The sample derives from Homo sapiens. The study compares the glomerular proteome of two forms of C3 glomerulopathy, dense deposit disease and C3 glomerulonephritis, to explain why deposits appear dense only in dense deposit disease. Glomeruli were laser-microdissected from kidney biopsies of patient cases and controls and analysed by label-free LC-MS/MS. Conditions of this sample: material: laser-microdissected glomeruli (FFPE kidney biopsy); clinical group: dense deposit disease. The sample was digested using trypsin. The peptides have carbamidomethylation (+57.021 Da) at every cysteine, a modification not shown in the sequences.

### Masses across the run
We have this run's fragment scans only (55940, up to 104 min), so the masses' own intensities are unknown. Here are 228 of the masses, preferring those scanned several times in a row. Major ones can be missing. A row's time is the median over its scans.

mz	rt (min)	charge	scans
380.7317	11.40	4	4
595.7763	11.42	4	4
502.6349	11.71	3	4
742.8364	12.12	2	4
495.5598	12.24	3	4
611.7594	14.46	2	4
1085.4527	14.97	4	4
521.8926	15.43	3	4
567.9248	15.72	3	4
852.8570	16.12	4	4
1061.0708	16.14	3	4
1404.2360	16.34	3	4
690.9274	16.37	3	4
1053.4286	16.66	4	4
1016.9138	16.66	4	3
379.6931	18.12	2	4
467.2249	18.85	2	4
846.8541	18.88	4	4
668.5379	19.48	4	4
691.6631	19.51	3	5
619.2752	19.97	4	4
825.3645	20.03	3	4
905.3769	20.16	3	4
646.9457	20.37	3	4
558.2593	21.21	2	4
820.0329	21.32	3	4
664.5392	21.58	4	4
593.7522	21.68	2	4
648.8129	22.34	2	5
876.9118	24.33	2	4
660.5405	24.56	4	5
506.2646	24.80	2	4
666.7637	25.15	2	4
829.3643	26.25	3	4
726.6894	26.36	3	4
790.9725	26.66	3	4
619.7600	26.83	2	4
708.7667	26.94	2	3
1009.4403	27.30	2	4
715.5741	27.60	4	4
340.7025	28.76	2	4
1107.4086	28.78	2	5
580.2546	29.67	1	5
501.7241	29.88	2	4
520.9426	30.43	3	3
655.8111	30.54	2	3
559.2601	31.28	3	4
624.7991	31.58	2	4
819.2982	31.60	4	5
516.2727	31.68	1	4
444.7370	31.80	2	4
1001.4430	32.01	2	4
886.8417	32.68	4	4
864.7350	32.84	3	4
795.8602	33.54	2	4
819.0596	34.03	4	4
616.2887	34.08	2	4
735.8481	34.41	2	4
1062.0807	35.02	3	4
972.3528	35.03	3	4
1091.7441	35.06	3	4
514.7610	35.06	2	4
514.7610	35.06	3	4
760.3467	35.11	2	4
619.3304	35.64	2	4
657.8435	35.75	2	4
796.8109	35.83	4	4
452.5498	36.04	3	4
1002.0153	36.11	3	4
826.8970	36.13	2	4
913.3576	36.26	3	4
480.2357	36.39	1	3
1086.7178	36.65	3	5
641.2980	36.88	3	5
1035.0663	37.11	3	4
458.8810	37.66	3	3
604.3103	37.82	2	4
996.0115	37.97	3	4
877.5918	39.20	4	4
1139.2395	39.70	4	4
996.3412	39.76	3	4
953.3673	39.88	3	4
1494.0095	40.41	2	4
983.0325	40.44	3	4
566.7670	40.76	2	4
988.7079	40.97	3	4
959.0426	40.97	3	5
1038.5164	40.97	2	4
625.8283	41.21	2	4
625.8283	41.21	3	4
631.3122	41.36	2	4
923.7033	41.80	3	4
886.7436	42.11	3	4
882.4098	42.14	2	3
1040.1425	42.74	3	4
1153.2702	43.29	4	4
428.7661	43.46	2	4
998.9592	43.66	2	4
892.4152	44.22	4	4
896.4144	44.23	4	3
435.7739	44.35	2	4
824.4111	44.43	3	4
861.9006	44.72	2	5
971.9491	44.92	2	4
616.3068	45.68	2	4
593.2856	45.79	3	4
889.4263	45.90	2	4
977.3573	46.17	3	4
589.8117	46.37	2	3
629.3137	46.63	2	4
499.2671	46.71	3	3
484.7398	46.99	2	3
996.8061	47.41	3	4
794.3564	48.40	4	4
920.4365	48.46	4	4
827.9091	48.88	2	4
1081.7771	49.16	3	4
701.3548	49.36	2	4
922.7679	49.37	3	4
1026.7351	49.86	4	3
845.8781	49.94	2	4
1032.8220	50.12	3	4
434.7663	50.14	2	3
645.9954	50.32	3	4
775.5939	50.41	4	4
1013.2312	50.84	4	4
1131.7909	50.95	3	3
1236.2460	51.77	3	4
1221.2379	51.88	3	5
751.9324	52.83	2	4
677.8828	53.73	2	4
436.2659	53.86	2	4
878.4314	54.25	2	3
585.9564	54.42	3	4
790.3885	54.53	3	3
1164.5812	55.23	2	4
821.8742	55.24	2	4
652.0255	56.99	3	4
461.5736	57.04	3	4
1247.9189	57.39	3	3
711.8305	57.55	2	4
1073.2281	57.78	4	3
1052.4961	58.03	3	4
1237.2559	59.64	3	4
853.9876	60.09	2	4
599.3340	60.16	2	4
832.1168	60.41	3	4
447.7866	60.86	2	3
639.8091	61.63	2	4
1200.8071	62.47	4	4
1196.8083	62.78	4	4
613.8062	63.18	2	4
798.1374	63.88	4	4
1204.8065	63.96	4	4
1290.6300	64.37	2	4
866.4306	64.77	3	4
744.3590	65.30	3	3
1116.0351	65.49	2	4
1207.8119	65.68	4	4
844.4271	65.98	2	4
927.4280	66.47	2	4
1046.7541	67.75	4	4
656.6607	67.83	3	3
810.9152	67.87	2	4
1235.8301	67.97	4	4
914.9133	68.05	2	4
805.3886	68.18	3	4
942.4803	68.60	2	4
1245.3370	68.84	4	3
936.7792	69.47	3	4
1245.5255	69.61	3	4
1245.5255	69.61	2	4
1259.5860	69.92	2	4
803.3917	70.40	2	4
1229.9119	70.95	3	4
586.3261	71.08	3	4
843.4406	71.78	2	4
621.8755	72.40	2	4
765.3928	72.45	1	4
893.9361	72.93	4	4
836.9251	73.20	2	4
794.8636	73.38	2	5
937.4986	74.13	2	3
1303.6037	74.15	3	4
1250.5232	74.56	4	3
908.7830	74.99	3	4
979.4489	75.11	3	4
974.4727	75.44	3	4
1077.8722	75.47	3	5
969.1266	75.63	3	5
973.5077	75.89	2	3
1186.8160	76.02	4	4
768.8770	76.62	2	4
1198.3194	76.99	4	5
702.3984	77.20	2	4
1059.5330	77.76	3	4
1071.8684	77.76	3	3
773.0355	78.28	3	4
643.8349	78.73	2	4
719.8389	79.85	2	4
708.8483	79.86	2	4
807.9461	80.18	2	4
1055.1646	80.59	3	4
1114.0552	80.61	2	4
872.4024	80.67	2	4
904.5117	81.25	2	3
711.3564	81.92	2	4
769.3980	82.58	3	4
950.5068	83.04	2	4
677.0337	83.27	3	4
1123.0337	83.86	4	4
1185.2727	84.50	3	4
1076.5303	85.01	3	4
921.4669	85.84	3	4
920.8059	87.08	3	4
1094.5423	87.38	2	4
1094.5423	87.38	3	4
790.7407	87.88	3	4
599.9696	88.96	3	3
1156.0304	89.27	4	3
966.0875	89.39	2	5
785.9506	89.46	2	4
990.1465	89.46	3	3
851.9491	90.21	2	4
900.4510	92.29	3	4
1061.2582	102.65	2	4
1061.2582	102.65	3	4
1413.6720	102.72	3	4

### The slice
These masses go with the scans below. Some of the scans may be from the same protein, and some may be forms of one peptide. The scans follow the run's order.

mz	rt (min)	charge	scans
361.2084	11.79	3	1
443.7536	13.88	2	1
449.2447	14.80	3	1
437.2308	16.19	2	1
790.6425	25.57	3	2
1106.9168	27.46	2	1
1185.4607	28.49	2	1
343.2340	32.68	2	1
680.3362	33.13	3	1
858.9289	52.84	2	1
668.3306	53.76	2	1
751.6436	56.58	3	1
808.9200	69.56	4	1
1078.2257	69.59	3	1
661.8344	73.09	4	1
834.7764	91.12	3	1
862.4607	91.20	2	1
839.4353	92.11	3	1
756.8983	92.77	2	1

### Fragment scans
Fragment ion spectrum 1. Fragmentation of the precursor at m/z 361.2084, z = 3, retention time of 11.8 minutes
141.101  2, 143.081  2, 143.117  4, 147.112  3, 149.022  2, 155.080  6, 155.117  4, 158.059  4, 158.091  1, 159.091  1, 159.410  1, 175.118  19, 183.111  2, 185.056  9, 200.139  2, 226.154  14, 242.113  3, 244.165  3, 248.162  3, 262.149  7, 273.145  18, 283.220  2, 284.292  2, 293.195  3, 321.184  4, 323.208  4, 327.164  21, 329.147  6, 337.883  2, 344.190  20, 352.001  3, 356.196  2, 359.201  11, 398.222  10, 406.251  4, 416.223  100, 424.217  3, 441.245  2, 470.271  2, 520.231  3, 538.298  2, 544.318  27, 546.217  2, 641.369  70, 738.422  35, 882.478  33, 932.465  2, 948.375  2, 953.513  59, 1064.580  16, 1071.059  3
Ions assigned:
mz,ion
155.080,internal GP
158.091,y1-NH3
175.118,y1
183.111,b2-NH3
200.139,b2
226.154,internal PK
242.113,internal SGP
262.149,y2
321.184,y6 2+
323.208,internal PPK
327.164,b4-NH3
344.190,b4
359.201,y3
398.222,y8 2+
416.223,y4
424.217,b5-NH3
441.245,b5
538.298,b6
544.318,y5
641.369,y6
738.422,y7
882.478,y9
953.513,y10
Sequence: KASGPPKGPSR (prob. 99%)
Source protein: Cysteine-rich protein 2 (CRIP2, P52943)

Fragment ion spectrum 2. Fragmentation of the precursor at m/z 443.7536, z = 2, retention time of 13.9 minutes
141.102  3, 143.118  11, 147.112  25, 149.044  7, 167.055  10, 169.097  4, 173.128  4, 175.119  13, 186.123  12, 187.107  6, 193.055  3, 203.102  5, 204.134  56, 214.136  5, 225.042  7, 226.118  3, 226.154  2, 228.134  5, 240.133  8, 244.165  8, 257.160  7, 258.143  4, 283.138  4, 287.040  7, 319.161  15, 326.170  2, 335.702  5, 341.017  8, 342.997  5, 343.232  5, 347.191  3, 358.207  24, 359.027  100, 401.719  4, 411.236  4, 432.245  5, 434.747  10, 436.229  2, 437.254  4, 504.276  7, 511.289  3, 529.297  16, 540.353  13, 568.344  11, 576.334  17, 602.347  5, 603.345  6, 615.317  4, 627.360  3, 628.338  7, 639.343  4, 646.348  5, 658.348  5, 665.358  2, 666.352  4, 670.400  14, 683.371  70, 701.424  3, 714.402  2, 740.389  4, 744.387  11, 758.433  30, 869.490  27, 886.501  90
Ions assigned:
mz,ion
147.112,y1
186.123,y2-H2O
187.107,y2-NH3
204.134,y2
228.134,b4 2+
240.133,b2-NH3
257.160,b2
319.161,y3
326.170,internal PID
358.207,b3
432.245,y4
434.747,parent-H2O 2+
437.254,b4-H2O
511.289,y5-H2O
529.297,y5
540.353,a5
568.344,b5
665.358,b6-H2O
683.371,b6
740.389,b7
744.387,y7
886.501,parent
Sequence: K(+14.02)NTPIDGK (prob. 90%)
Source protein: Complement component C8 beta chain (C8B, P07358)

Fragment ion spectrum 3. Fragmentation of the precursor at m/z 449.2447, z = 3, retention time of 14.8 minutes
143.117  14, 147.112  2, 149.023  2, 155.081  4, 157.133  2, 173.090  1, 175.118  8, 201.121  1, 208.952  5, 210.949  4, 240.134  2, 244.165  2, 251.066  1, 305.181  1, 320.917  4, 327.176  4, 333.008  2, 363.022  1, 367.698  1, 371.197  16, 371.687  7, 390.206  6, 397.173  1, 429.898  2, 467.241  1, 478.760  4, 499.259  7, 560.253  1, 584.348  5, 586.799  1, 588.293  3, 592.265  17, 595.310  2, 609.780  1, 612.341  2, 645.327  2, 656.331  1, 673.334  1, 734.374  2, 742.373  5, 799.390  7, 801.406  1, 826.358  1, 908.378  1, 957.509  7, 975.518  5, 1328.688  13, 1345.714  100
Ions assigned:
mz,ion
175.118,y1
371.197,b3
390.206,y3
478.760,b8 2+
499.259,b4
584.348,a5
586.799,y10-NH3 2+
592.265,y5
595.310,y10 2+
612.341,b5
734.374,y6
957.509,y8-H2O
975.518,y8
1345.714,parent
Sequence: RVDQLK(+14.02)SDQSR (prob. 90%)
Source protein: Keratin, type II cytoskeletal 1 (KRT1, P04264) (or a close relative), a common contaminant

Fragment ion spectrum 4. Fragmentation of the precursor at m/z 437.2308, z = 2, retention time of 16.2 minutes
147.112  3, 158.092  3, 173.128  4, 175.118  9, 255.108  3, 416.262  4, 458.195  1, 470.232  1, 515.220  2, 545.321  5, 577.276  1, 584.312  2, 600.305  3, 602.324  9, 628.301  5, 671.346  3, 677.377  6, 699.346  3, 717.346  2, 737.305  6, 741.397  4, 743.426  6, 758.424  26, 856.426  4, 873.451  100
Ions assigned:
mz,ion
158.092,y1-NH3
175.118,y1
255.108,b2-NH3
416.262,y4
458.195,b4
515.220,b5
584.312,y6-H2O
600.305,a6
602.324,y6
628.301,b6
671.346,a7
699.346,b7
741.397,y7-NH3
758.424,y7
873.451,parent
Sequence: DRGEGLAR (prob. 99%)
Source protein: Hematopoietic progenitor cell antigen CD34 (CD34, P28906)

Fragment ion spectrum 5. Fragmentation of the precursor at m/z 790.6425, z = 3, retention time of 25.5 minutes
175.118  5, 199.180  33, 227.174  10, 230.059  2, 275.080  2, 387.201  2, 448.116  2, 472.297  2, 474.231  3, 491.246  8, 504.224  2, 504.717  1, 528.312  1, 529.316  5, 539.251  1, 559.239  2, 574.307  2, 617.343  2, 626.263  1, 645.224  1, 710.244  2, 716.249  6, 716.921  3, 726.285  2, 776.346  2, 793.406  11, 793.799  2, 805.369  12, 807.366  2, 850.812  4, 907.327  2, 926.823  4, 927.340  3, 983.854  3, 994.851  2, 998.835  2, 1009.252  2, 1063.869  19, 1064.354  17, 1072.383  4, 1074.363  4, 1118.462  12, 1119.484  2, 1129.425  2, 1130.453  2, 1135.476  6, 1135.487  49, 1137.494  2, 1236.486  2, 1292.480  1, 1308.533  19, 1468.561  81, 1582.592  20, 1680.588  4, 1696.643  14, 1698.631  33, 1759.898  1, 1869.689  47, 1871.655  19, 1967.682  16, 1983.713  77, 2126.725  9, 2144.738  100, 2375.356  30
Ions assigned:
mz,ion
175.118,y1
199.180,a2
227.174,b2
387.201,b3
491.246,y3
504.224,y8 2+
559.239,y9-H2O 2+
805.369,y6
983.854,y17-NH3 2+
1063.869,y18-NH3 2+
1072.383,y18 2+
1118.462,y9-NH3
1135.487,y9
1582.592,y13
1696.643,y14
1983.713,y17
2126.725,y18-NH3
Sequence: LLCN(+0.98)GDNDCGDQSDEANCRR (prob. 35%) or LLCNGDNDCGDQ(+0.98)SDEANCRR (prob. 25%) or LLCNGDNDCGDQSDEAN(+0.98)CRR (prob. 10%) or LLCNGDN(+0.98)DCGDQSDEANCRR (prob. 5%) or something unlisted (prob. 25%)
The doubt is over which residue is modified.
Source protein: Complement component C8 beta chain (C8B, P07358)

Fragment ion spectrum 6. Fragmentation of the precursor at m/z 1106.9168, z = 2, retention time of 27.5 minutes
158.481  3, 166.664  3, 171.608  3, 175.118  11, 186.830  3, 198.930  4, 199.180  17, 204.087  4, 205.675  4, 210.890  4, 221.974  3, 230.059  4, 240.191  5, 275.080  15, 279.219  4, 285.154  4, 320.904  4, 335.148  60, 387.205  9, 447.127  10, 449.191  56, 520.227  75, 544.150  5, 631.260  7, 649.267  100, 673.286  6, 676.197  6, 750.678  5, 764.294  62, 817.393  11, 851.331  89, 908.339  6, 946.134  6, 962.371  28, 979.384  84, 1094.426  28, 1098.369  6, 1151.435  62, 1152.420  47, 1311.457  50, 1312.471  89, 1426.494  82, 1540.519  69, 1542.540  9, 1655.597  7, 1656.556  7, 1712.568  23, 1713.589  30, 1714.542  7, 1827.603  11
Ions assigned:
mz,ion
175.118,y1
199.180,a2
275.080,internal CN
335.148,y2
387.205,b3
447.127,internal CNGD
449.191,y3
520.227,y4
631.260,y5-H2O
649.267,y5
673.286,b6
764.294,y6
851.331,y7
962.371,y8-NH3
979.384,y8
1094.426,y9
1151.435,y10
1311.457,y11
1426.494,y12
1540.519,y13
1712.568,y15
Sequence: LLCNGDNDCGDQSDEANCR (prob. 99%)
Source protein: Complement component C8 beta chain (C8B, P07358)

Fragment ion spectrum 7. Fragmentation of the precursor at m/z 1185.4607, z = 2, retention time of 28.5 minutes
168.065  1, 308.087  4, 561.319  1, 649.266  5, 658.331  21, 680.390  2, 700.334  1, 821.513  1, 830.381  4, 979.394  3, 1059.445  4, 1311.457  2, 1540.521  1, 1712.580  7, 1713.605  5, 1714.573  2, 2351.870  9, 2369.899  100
Compared with scan 6, the neutral mass is about 157.09 Da heavier. Recurring here: that scan's y5, y8, y11, y13 and y15. Shifted by that mass: scan 6's b6 to 830.381 (b7 here).
Ions assigned:
mz,ion
649.266,y5
658.331,b5
830.381,b7
979.394,y8
1059.445,b9
1311.457,y11
1540.521,y13
1712.580,y15
2369.899,parent
Sequence: RLLCN(+0.98)GDNDCGDQSDEANCR (prob. 90%)
Source protein: Complement component C8 beta chain (C8B, P07358)

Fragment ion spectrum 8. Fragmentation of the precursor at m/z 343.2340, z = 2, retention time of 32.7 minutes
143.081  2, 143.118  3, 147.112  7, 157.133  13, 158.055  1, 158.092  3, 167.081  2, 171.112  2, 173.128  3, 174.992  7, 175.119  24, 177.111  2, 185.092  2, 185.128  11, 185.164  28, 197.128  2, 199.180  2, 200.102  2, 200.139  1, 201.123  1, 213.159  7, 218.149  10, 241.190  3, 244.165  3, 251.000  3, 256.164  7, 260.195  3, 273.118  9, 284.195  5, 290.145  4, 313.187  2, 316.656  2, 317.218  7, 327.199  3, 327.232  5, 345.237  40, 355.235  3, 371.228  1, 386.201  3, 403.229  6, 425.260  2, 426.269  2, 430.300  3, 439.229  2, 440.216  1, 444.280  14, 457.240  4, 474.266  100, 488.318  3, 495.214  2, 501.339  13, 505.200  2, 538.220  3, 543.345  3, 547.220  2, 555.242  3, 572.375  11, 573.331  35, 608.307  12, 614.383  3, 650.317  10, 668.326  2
Ions assigned:
mz,ion
147.112,y1
157.133,a2
185.128,b2
200.139,y2-H2O
201.123,y2-NH3
218.149,y2
256.164,b3
317.218,y3
430.300,y4
501.339,y5
572.375,y6
Sequence: LAAIVAK (prob. 99%)
Source protein: Large ribosomal subunit protein uL13 (RPL13A, P40429)

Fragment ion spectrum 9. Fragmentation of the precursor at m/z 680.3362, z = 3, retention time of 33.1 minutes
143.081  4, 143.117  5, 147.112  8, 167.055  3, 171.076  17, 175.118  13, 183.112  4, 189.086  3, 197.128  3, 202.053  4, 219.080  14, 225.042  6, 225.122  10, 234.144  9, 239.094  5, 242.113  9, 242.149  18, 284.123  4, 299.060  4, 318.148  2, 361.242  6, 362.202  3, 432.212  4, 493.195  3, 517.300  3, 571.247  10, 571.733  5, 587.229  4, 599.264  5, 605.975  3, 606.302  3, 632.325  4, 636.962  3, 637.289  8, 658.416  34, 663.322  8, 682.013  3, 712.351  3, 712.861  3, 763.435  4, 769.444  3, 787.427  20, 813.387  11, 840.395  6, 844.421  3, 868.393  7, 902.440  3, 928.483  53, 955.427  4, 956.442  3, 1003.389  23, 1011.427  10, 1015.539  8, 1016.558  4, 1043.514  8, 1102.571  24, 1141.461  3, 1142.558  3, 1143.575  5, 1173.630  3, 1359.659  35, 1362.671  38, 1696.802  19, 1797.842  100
Ions assigned:
mz,ion
147.112,y1
225.122,b2-NH3
234.144,y2
242.149,b2
362.202,y3
599.264,b6-NH3
712.351,y12 2+
787.427,y7
813.387,y14 2+
840.395,y15-NH3 2+
1696.802,y15
1797.842,y16
Sequence: LQTASDESYK(+14.02)DPTNIQSK (prob. 70%) or LQTASDE(+14.02)SYKDPTNIQSK (prob. 15%) or something unlisted (prob. 15%)
The doubt is over which residue is modified.
Source protein: Spectrin alpha chain, non-erythrocytic 1 (SPTAN1, Q13813)

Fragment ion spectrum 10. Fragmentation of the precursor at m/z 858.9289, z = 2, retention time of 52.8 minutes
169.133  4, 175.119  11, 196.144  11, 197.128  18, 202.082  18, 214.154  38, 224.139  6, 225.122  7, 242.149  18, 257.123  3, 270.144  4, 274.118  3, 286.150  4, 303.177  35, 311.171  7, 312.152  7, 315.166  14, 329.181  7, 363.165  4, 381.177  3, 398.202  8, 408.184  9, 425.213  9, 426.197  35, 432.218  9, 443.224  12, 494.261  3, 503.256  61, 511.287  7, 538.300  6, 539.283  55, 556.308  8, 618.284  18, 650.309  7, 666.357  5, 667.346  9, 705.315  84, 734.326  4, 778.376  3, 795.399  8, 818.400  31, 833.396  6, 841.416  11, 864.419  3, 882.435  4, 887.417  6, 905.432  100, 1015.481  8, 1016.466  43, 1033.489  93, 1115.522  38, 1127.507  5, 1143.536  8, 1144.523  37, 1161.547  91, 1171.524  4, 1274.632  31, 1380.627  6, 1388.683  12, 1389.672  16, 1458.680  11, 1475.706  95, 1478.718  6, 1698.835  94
Ions assigned:
mz,ion
175.119,y1
202.082,internal SN
214.154,a2
224.139,b2-H2O
225.122,b2-NH3
242.149,b2
257.123,internal QQ
286.150,y2-NH3
303.177,y2
311.171,b3-H2O
312.152,b3-NH3
315.166,internal ISN
329.181,b3
425.213,b4-H2O
426.197,b4-NH3
432.218,y3
443.224,b4
503.256,y4
538.300,b5-H2O
539.283,b5-NH3
556.308,b5
618.284,y5
666.357,b6-H2O
667.346,b6-NH3
705.315,y6
795.399,b7-NH3
818.400,y7
882.435,b8-NH3
887.417,y8-H2O
905.432,y8
1015.481,y9-H2O
1016.466,y9-NH3
1033.489,y9
1143.536,y10-H2O
1144.523,y10-NH3
1161.547,y10
1274.632,y11
1388.683,y12
1458.680,y13-NH3
1475.706,y13
Sequence: QISNLQQSISDAEQR (prob. 99%)
Source protein: Keratin, type II cytoskeletal 1 (KRT1, P04264) (or a close relative), a common contaminant

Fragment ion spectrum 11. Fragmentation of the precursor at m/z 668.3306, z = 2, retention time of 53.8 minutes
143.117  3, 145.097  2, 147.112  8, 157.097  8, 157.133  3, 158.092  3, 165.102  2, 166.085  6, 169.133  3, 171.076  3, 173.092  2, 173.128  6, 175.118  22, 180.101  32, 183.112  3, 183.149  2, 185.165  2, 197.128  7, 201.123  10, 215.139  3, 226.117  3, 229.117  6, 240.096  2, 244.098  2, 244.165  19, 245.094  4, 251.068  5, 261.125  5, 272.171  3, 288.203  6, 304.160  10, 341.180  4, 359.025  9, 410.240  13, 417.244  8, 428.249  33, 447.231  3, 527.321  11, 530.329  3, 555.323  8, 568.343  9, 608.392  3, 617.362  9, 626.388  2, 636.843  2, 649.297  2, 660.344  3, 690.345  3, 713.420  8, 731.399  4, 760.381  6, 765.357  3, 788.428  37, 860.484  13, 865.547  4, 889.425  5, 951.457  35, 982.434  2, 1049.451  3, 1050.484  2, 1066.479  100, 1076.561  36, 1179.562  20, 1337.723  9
Ions assigned:
mz,ion
157.097,b2
158.092,y1-NH3
173.128,internal SL-CO
175.118,y1
183.112,internal SL-H2O
201.123,internal SL
229.117,internal ID
304.160,y2
417.244,y3
428.249,internal NSLI
530.329,y4
617.362,y5
731.399,y6
788.428,y7
951.457,y8
1049.451,y9-NH3
1066.479,y9
1179.562,y10
Sequence: GVIDM(+31.99)GNSLIER (prob. 90%)
Source protein: Spectrin alpha chain, non-erythrocytic 1 (SPTAN1, Q13813)

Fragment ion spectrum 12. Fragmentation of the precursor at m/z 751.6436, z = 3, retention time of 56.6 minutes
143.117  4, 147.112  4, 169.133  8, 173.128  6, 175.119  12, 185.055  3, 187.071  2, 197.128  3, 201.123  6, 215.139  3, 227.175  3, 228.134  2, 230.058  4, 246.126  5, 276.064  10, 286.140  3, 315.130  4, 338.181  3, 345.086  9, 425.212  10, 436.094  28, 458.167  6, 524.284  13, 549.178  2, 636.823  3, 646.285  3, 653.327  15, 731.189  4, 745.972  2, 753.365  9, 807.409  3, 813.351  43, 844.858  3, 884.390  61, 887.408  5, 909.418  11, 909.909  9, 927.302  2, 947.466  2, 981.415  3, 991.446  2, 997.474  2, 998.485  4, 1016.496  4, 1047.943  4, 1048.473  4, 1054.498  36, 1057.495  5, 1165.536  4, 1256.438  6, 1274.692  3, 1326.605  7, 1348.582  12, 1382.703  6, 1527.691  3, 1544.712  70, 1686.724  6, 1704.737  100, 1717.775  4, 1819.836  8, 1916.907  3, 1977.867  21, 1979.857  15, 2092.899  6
Ions assigned: -
Sequence: unknown

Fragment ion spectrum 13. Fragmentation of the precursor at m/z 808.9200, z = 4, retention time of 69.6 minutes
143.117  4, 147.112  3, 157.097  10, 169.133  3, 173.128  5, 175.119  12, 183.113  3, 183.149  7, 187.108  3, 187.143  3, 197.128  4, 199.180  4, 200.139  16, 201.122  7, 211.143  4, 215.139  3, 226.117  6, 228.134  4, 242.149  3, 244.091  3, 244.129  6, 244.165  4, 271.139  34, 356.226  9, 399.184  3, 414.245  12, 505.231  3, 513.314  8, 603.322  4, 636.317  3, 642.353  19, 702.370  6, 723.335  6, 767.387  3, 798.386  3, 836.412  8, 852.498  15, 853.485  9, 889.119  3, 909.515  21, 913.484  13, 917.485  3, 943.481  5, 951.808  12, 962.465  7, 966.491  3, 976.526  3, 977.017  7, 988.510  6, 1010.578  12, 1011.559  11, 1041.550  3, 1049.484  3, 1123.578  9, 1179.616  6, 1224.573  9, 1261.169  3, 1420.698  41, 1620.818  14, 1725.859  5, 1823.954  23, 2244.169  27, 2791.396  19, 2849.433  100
Ions assigned:
mz,ion
157.097,b2
169.133,internal VP-CO
173.128,internal VT-CO
175.119,y1
183.113,internal VT-H2O
183.149,internal PL-CO
197.128,internal VP
200.139,internal NI-CO
201.122,internal VT
211.143,internal PL
226.117,internal PQ
228.134,internal NI
271.139,b3
414.245,y4
513.314,y5
642.353,y6
852.498,y8
909.515,y9
976.526,y19 2+
1823.954,y18
2244.169,y21
2849.433,y28
Sequence: GVNIGGAGSYIYEKPLAEGPQVTGPIEVPAAR with a sodium ion in place of a proton (+21.982 Da); the site is not settled (prob. 40%) or something unlisted (prob. 60%)
Source protein: Cysteine-rich protein 2 (CRIP2, P52943), if the peptide is right

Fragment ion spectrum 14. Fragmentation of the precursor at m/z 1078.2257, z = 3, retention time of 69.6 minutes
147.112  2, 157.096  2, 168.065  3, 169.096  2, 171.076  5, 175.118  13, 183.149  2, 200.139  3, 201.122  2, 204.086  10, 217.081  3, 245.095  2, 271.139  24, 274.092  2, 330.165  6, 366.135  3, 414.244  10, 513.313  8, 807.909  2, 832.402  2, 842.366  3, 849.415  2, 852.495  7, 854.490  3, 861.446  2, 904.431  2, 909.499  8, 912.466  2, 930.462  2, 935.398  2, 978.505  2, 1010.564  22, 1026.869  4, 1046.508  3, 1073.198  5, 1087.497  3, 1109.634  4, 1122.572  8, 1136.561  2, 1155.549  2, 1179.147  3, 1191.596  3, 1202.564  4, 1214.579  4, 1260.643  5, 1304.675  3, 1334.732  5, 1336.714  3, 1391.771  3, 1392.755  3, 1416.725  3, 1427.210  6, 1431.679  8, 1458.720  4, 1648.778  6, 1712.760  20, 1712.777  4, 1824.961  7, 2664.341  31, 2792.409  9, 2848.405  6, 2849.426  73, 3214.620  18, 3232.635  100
Ions assigned:
mz,ion
157.096,b2
169.096,internal PA
175.118,y1
201.122,internal VT
271.139,b3
414.244,y4
513.313,y5
852.495,y8
909.499,y9
912.466,b18-H2O 2+
1010.564,y10
1109.634,y11
1122.572,y21 2+
1179.147,y22 2+
1260.643,y23 2+
1334.732,y13
1391.771,y14
1416.725,y28-NH3 2+
1431.679,b14
1458.720,b29 2+
2664.341,y25
2792.409,y27
2849.426,y28
3232.635,parent
Sequence: GVNIGGAGSYIYEKPLAEGPQVTGPIEVPAAR and a sodium ion in place of a proton (+21.982 Da), position not fixed by the fragments (prob. 90%)
Source protein: Cysteine-rich protein 2 (CRIP2, P52943)

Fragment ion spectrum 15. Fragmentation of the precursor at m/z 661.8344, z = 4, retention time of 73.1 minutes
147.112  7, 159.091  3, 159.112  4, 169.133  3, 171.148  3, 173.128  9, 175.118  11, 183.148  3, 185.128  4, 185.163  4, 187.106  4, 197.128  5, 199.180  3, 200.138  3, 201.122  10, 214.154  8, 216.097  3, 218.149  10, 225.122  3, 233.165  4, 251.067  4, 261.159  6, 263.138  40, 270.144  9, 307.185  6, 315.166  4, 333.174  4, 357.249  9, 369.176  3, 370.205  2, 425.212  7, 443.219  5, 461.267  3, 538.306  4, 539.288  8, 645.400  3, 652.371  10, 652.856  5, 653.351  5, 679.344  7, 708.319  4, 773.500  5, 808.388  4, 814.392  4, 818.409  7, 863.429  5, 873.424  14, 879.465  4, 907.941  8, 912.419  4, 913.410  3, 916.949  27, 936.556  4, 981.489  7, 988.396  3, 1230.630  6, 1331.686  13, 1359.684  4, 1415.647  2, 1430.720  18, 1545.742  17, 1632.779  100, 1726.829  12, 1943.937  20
Against scan 10, this peptide measures about 927.47 Da heavier. The peaks in common include that scan's b4. Shifted by that mass: that scan's y2 to 1230.630 (y11 here), y3 to 1359.684 (y12 here), y4 to 1430.720 (y13 here), y5 to 1545.742 (y14 here), y6 to 1632.779 (y15 here).
Ions assigned:
mz,ion
147.112,y1
185.128,internal AL
200.138,y2-H2O
201.122,y2-NH3
214.154,a2
216.097,internal QS
218.149,y2
225.122,b2-NH3
315.166,y3-H2O
333.174,y3
370.205,internal LQQ
425.212,b4-H2O
443.219,b4
461.267,y4
538.306,b5-H2O
539.288,b5-NH3
645.400,y6
808.388,y15-NH3 2+
873.424,y16 2+
907.941,y17-H2O 2+
916.949,y17 2+
1230.630,y11
1359.684,y12
1430.720,y13
1545.742,y14
1632.779,y15
1943.937,y18-NH3
Sequence: QISNLQQSISDAEQRGEN(+0.98)ALKDAK (prob. 70%) or QISNLQQSISDAEQ(+0.98)RGENALKDAK (prob. 25%)
The doubt is over which residue is modified.
Source protein: Keratin, type II cytoskeletal 1 (KRT1, P04264) (or a close relative), a common contaminant

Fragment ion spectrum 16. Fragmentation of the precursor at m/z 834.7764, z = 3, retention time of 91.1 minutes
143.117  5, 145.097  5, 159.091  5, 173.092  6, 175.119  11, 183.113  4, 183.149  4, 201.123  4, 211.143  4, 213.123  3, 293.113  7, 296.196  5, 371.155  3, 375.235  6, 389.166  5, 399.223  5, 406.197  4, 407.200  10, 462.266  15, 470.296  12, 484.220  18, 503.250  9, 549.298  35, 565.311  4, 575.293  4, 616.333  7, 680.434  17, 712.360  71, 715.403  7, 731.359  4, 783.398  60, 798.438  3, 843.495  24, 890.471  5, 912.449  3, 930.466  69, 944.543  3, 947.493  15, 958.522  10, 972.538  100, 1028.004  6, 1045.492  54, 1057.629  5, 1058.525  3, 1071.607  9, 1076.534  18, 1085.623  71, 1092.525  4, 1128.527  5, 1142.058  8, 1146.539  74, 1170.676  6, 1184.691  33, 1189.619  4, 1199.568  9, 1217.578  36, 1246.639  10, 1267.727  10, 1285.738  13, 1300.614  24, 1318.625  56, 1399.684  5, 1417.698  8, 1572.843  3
Ions assigned:
mz,ion
145.097,internal TA-CO
173.092,internal TA
175.119,y1
183.113,internal VT-H2O
201.123,internal VT
211.143,b2-NH3
293.113,internal YE
375.235,y3
389.166,internal TATD
406.197,internal LYE
462.266,y4
470.296,b4
503.250,internal PLYE
549.298,y5
616.333,internal PLYEL
680.434,b6
712.360,y6
715.403,internal PLYELV
783.398,y7
843.495,b7
912.449,y8-H2O
930.466,y8
944.543,a8
972.538,b8
1045.492,y9
1057.629,a9
1085.623,b9
1128.527,y10-H2O
1146.539,y10
1184.691,b10
1199.568,y11-H2O
1217.578,y11
1267.727,b11-H2O
1285.738,b11
1300.614,y12-H2O
1318.625,y12
1399.684,y13-H2O
1417.698,y13
1572.843,b14
Sequence: VKVE(+14.02)PLYELVTATDFAYSSTVR (prob. 50%) or VK(+14.02)VEPLYELVTATDFAYSSTVR (prob. 35%)
The doubt is over which residue is modified.
Source protein: Complement component C8 beta chain (C8B, P07358)

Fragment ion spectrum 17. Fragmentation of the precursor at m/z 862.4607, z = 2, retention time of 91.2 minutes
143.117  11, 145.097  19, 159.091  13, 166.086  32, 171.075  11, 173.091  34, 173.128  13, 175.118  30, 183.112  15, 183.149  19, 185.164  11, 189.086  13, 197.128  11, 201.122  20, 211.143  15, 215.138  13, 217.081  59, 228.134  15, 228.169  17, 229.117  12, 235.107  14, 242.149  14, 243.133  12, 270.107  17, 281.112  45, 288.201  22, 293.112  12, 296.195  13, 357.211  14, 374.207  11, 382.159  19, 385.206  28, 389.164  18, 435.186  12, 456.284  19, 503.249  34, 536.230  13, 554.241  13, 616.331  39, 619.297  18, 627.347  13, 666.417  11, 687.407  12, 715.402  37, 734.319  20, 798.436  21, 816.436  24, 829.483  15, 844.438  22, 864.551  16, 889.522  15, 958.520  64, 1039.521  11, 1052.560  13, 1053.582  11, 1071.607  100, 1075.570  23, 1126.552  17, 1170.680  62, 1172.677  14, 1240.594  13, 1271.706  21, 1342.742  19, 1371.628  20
Ions assigned:
mz,ion
166.086,y1
211.143,b2-NH3
228.169,b2
281.112,y2
357.211,internal KVE
374.207,internal PLY
382.159,y3
389.164,internal TATD
435.186,y4-H2O
456.284,b4
503.249,internal EPLY
536.230,y5-H2O
554.241,y5
616.331,internal PLYEL
666.417,b6
715.402,internal PLYELV
829.483,b7
958.520,b8
1053.582,b9-H2O
1071.607,b9
1170.680,b10
1271.706,b11
1342.742,b12
Sequence: VKVEPLYELVTATDF (prob. 99%)
Source protein: Complement component C8 beta chain (C8B, P07358)

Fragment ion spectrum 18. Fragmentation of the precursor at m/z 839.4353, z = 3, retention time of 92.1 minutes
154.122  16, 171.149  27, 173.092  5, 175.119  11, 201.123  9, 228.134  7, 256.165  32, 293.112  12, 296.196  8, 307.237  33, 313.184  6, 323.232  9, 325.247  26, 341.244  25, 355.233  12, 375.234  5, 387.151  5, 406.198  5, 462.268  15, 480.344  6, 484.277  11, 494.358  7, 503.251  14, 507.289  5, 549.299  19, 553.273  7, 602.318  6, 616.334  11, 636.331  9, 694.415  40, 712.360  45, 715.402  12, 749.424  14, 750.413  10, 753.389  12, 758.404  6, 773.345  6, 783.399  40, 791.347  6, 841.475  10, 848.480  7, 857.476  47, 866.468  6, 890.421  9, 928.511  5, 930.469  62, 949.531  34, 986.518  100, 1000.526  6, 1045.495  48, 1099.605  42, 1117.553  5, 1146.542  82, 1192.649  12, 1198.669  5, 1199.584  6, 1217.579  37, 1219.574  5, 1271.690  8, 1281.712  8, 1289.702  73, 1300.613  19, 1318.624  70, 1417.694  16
Ions assigned:
mz,ion
173.092,internal TA
175.119,y1
201.123,internal VT
256.165,b2
293.112,internal YE
355.233,b3
375.234,y3
406.198,internal LYE
462.268,y4
484.277,b4
503.251,internal EPLY
549.299,y5
616.334,internal PLYEL
694.415,b6
712.360,y6
715.402,internal PLYELV
783.399,y7
857.476,b7
930.469,y8
986.518,b8
1045.495,y9
1099.605,b9
1146.542,y10
1198.669,b10
1217.579,y11
1281.712,b11-H2O
1300.613,y12-H2O
1318.624,y12
1417.694,y13
Sequence: (+27.99)-VKVEPLYELVTATDFAYSSTVR (prob. 60%) or VK(+27.99)VEPLYELVTATDFAYSSTVR (prob. 25%)
The doubt is over which residue is modified.
Source protein: Complement component C8 beta chain (C8B, P07358)

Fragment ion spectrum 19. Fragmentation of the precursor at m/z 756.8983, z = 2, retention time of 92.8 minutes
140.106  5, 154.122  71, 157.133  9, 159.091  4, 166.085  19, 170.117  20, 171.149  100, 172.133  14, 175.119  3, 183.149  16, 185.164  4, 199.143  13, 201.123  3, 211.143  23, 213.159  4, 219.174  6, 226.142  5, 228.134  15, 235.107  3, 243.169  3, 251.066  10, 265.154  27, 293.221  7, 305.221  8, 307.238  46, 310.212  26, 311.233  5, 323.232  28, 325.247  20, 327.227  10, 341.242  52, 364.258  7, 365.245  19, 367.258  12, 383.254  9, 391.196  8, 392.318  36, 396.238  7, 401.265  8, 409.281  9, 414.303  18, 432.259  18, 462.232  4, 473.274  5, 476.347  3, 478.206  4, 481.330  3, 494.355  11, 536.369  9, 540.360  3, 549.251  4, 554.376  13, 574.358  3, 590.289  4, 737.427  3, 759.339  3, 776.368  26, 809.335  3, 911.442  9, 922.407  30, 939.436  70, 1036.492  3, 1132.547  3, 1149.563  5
Ions assigned:
mz,ion
159.091,immonium W
166.085,y1
228.134,b2
265.154,y2
310.212,internal PIV
391.196,b3
409.281,internal PIVV
462.232,b4
473.274,internal YPIV
478.206,internal QWY
574.358,y5
590.289,b5
737.427,y6
759.339,b6-NH3
776.368,b6
911.442,a7
922.407,b7-NH3
939.436,b7
1036.492,b8
1132.547,b9-NH3
1149.563,b9
Sequence: LNYAQWYPIVVF (prob. 99%)
Source protein: Tight junction protein 1 (TJP1, Q07157)

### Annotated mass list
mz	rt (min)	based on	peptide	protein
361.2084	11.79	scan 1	KASGPPKGPSR	CRIP2
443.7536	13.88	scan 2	K(+14.02)NTPIDGK	C8B
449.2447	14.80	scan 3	RVDQLK(+14.02)SDQSR	KRT1 (or a close relative), a contaminant
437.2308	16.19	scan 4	DRGEGLAR	CD34
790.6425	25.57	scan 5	LLCN(+0.98)GDNDCGDQSDEANCRR (site uncertain)	C8B
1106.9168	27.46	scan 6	LLCNGDNDCGDQSDEANCR	C8B
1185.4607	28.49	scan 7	RLLCN(+0.98)GDNDCGDQSDEANCR	C8B
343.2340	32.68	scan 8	LAAIVAK	RPL13A
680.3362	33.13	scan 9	LQTASDESYK(+14.02)DPTNIQSK (site uncertain)	SPTAN1
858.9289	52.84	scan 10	QISNLQQSISDAEQR	KRT1 (or a close relative), a contaminant
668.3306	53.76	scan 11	GVIDM(+31.99)GNSLIER	SPTAN1
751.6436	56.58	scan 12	not assigned	-
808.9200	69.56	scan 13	GVNIGGAGSYIYEKPLAEGPQVTGPIEVPAAR with a sodium ion in place of a proton (+21.982 Da); the site is not settled (only a guess)	CRIP2, if the peptide is right
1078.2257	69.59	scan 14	GVNIGGAGSYIYEKPLAEGPQVTGPIEVPAAR with a sodium ion in place of a proton (+21.982 Da); the site is not settled	CRIP2
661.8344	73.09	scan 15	QISNLQQSISDAEQRGEN(+0.98)ALKDAK (site uncertain)	KRT1 (or a close relative), a contaminant
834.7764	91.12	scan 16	VKVE(+14.02)PLYELVTATDFAYSSTVR (site uncertain)	C8B
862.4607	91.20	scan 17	VKVEPLYELVTATDF	C8B
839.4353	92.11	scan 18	(+27.99)-VKVEPLYELVTATDFAYSSTVR (site uncertain)	C8B
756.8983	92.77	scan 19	LNYAQWYPIVVF	TJP1

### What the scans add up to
- Scans 1 and 14: 2 peptides of Cysteine-rich protein 2 (CRIP2, P52943). These scans cover residues 66-97 and 102-112 of its 208 residues. Scan 13 may belong here too.
- Scans 2, 5, 6, 7, 16, 17 and 18: 6 peptides of Complement component C8 beta chain (C8B, P07358). These scans cover residues 137-157, 465-486 and 540-547 of its 591 residues.
- Scans 3, 10 and 15: 3 peptides of Keratin, type II cytoskeletal 1 (KRT1, P04264), a common contaminant. These scans cover residues 241-251 and 418-441 of its 644 residues.
- Scans 9 and 11: 2 peptides of Spectrin alpha chain, non-erythrocytic 1 (SPTAN1, Q13813). These scans cover residues 1571-1588 and 1608-1619 of its 2472 residues.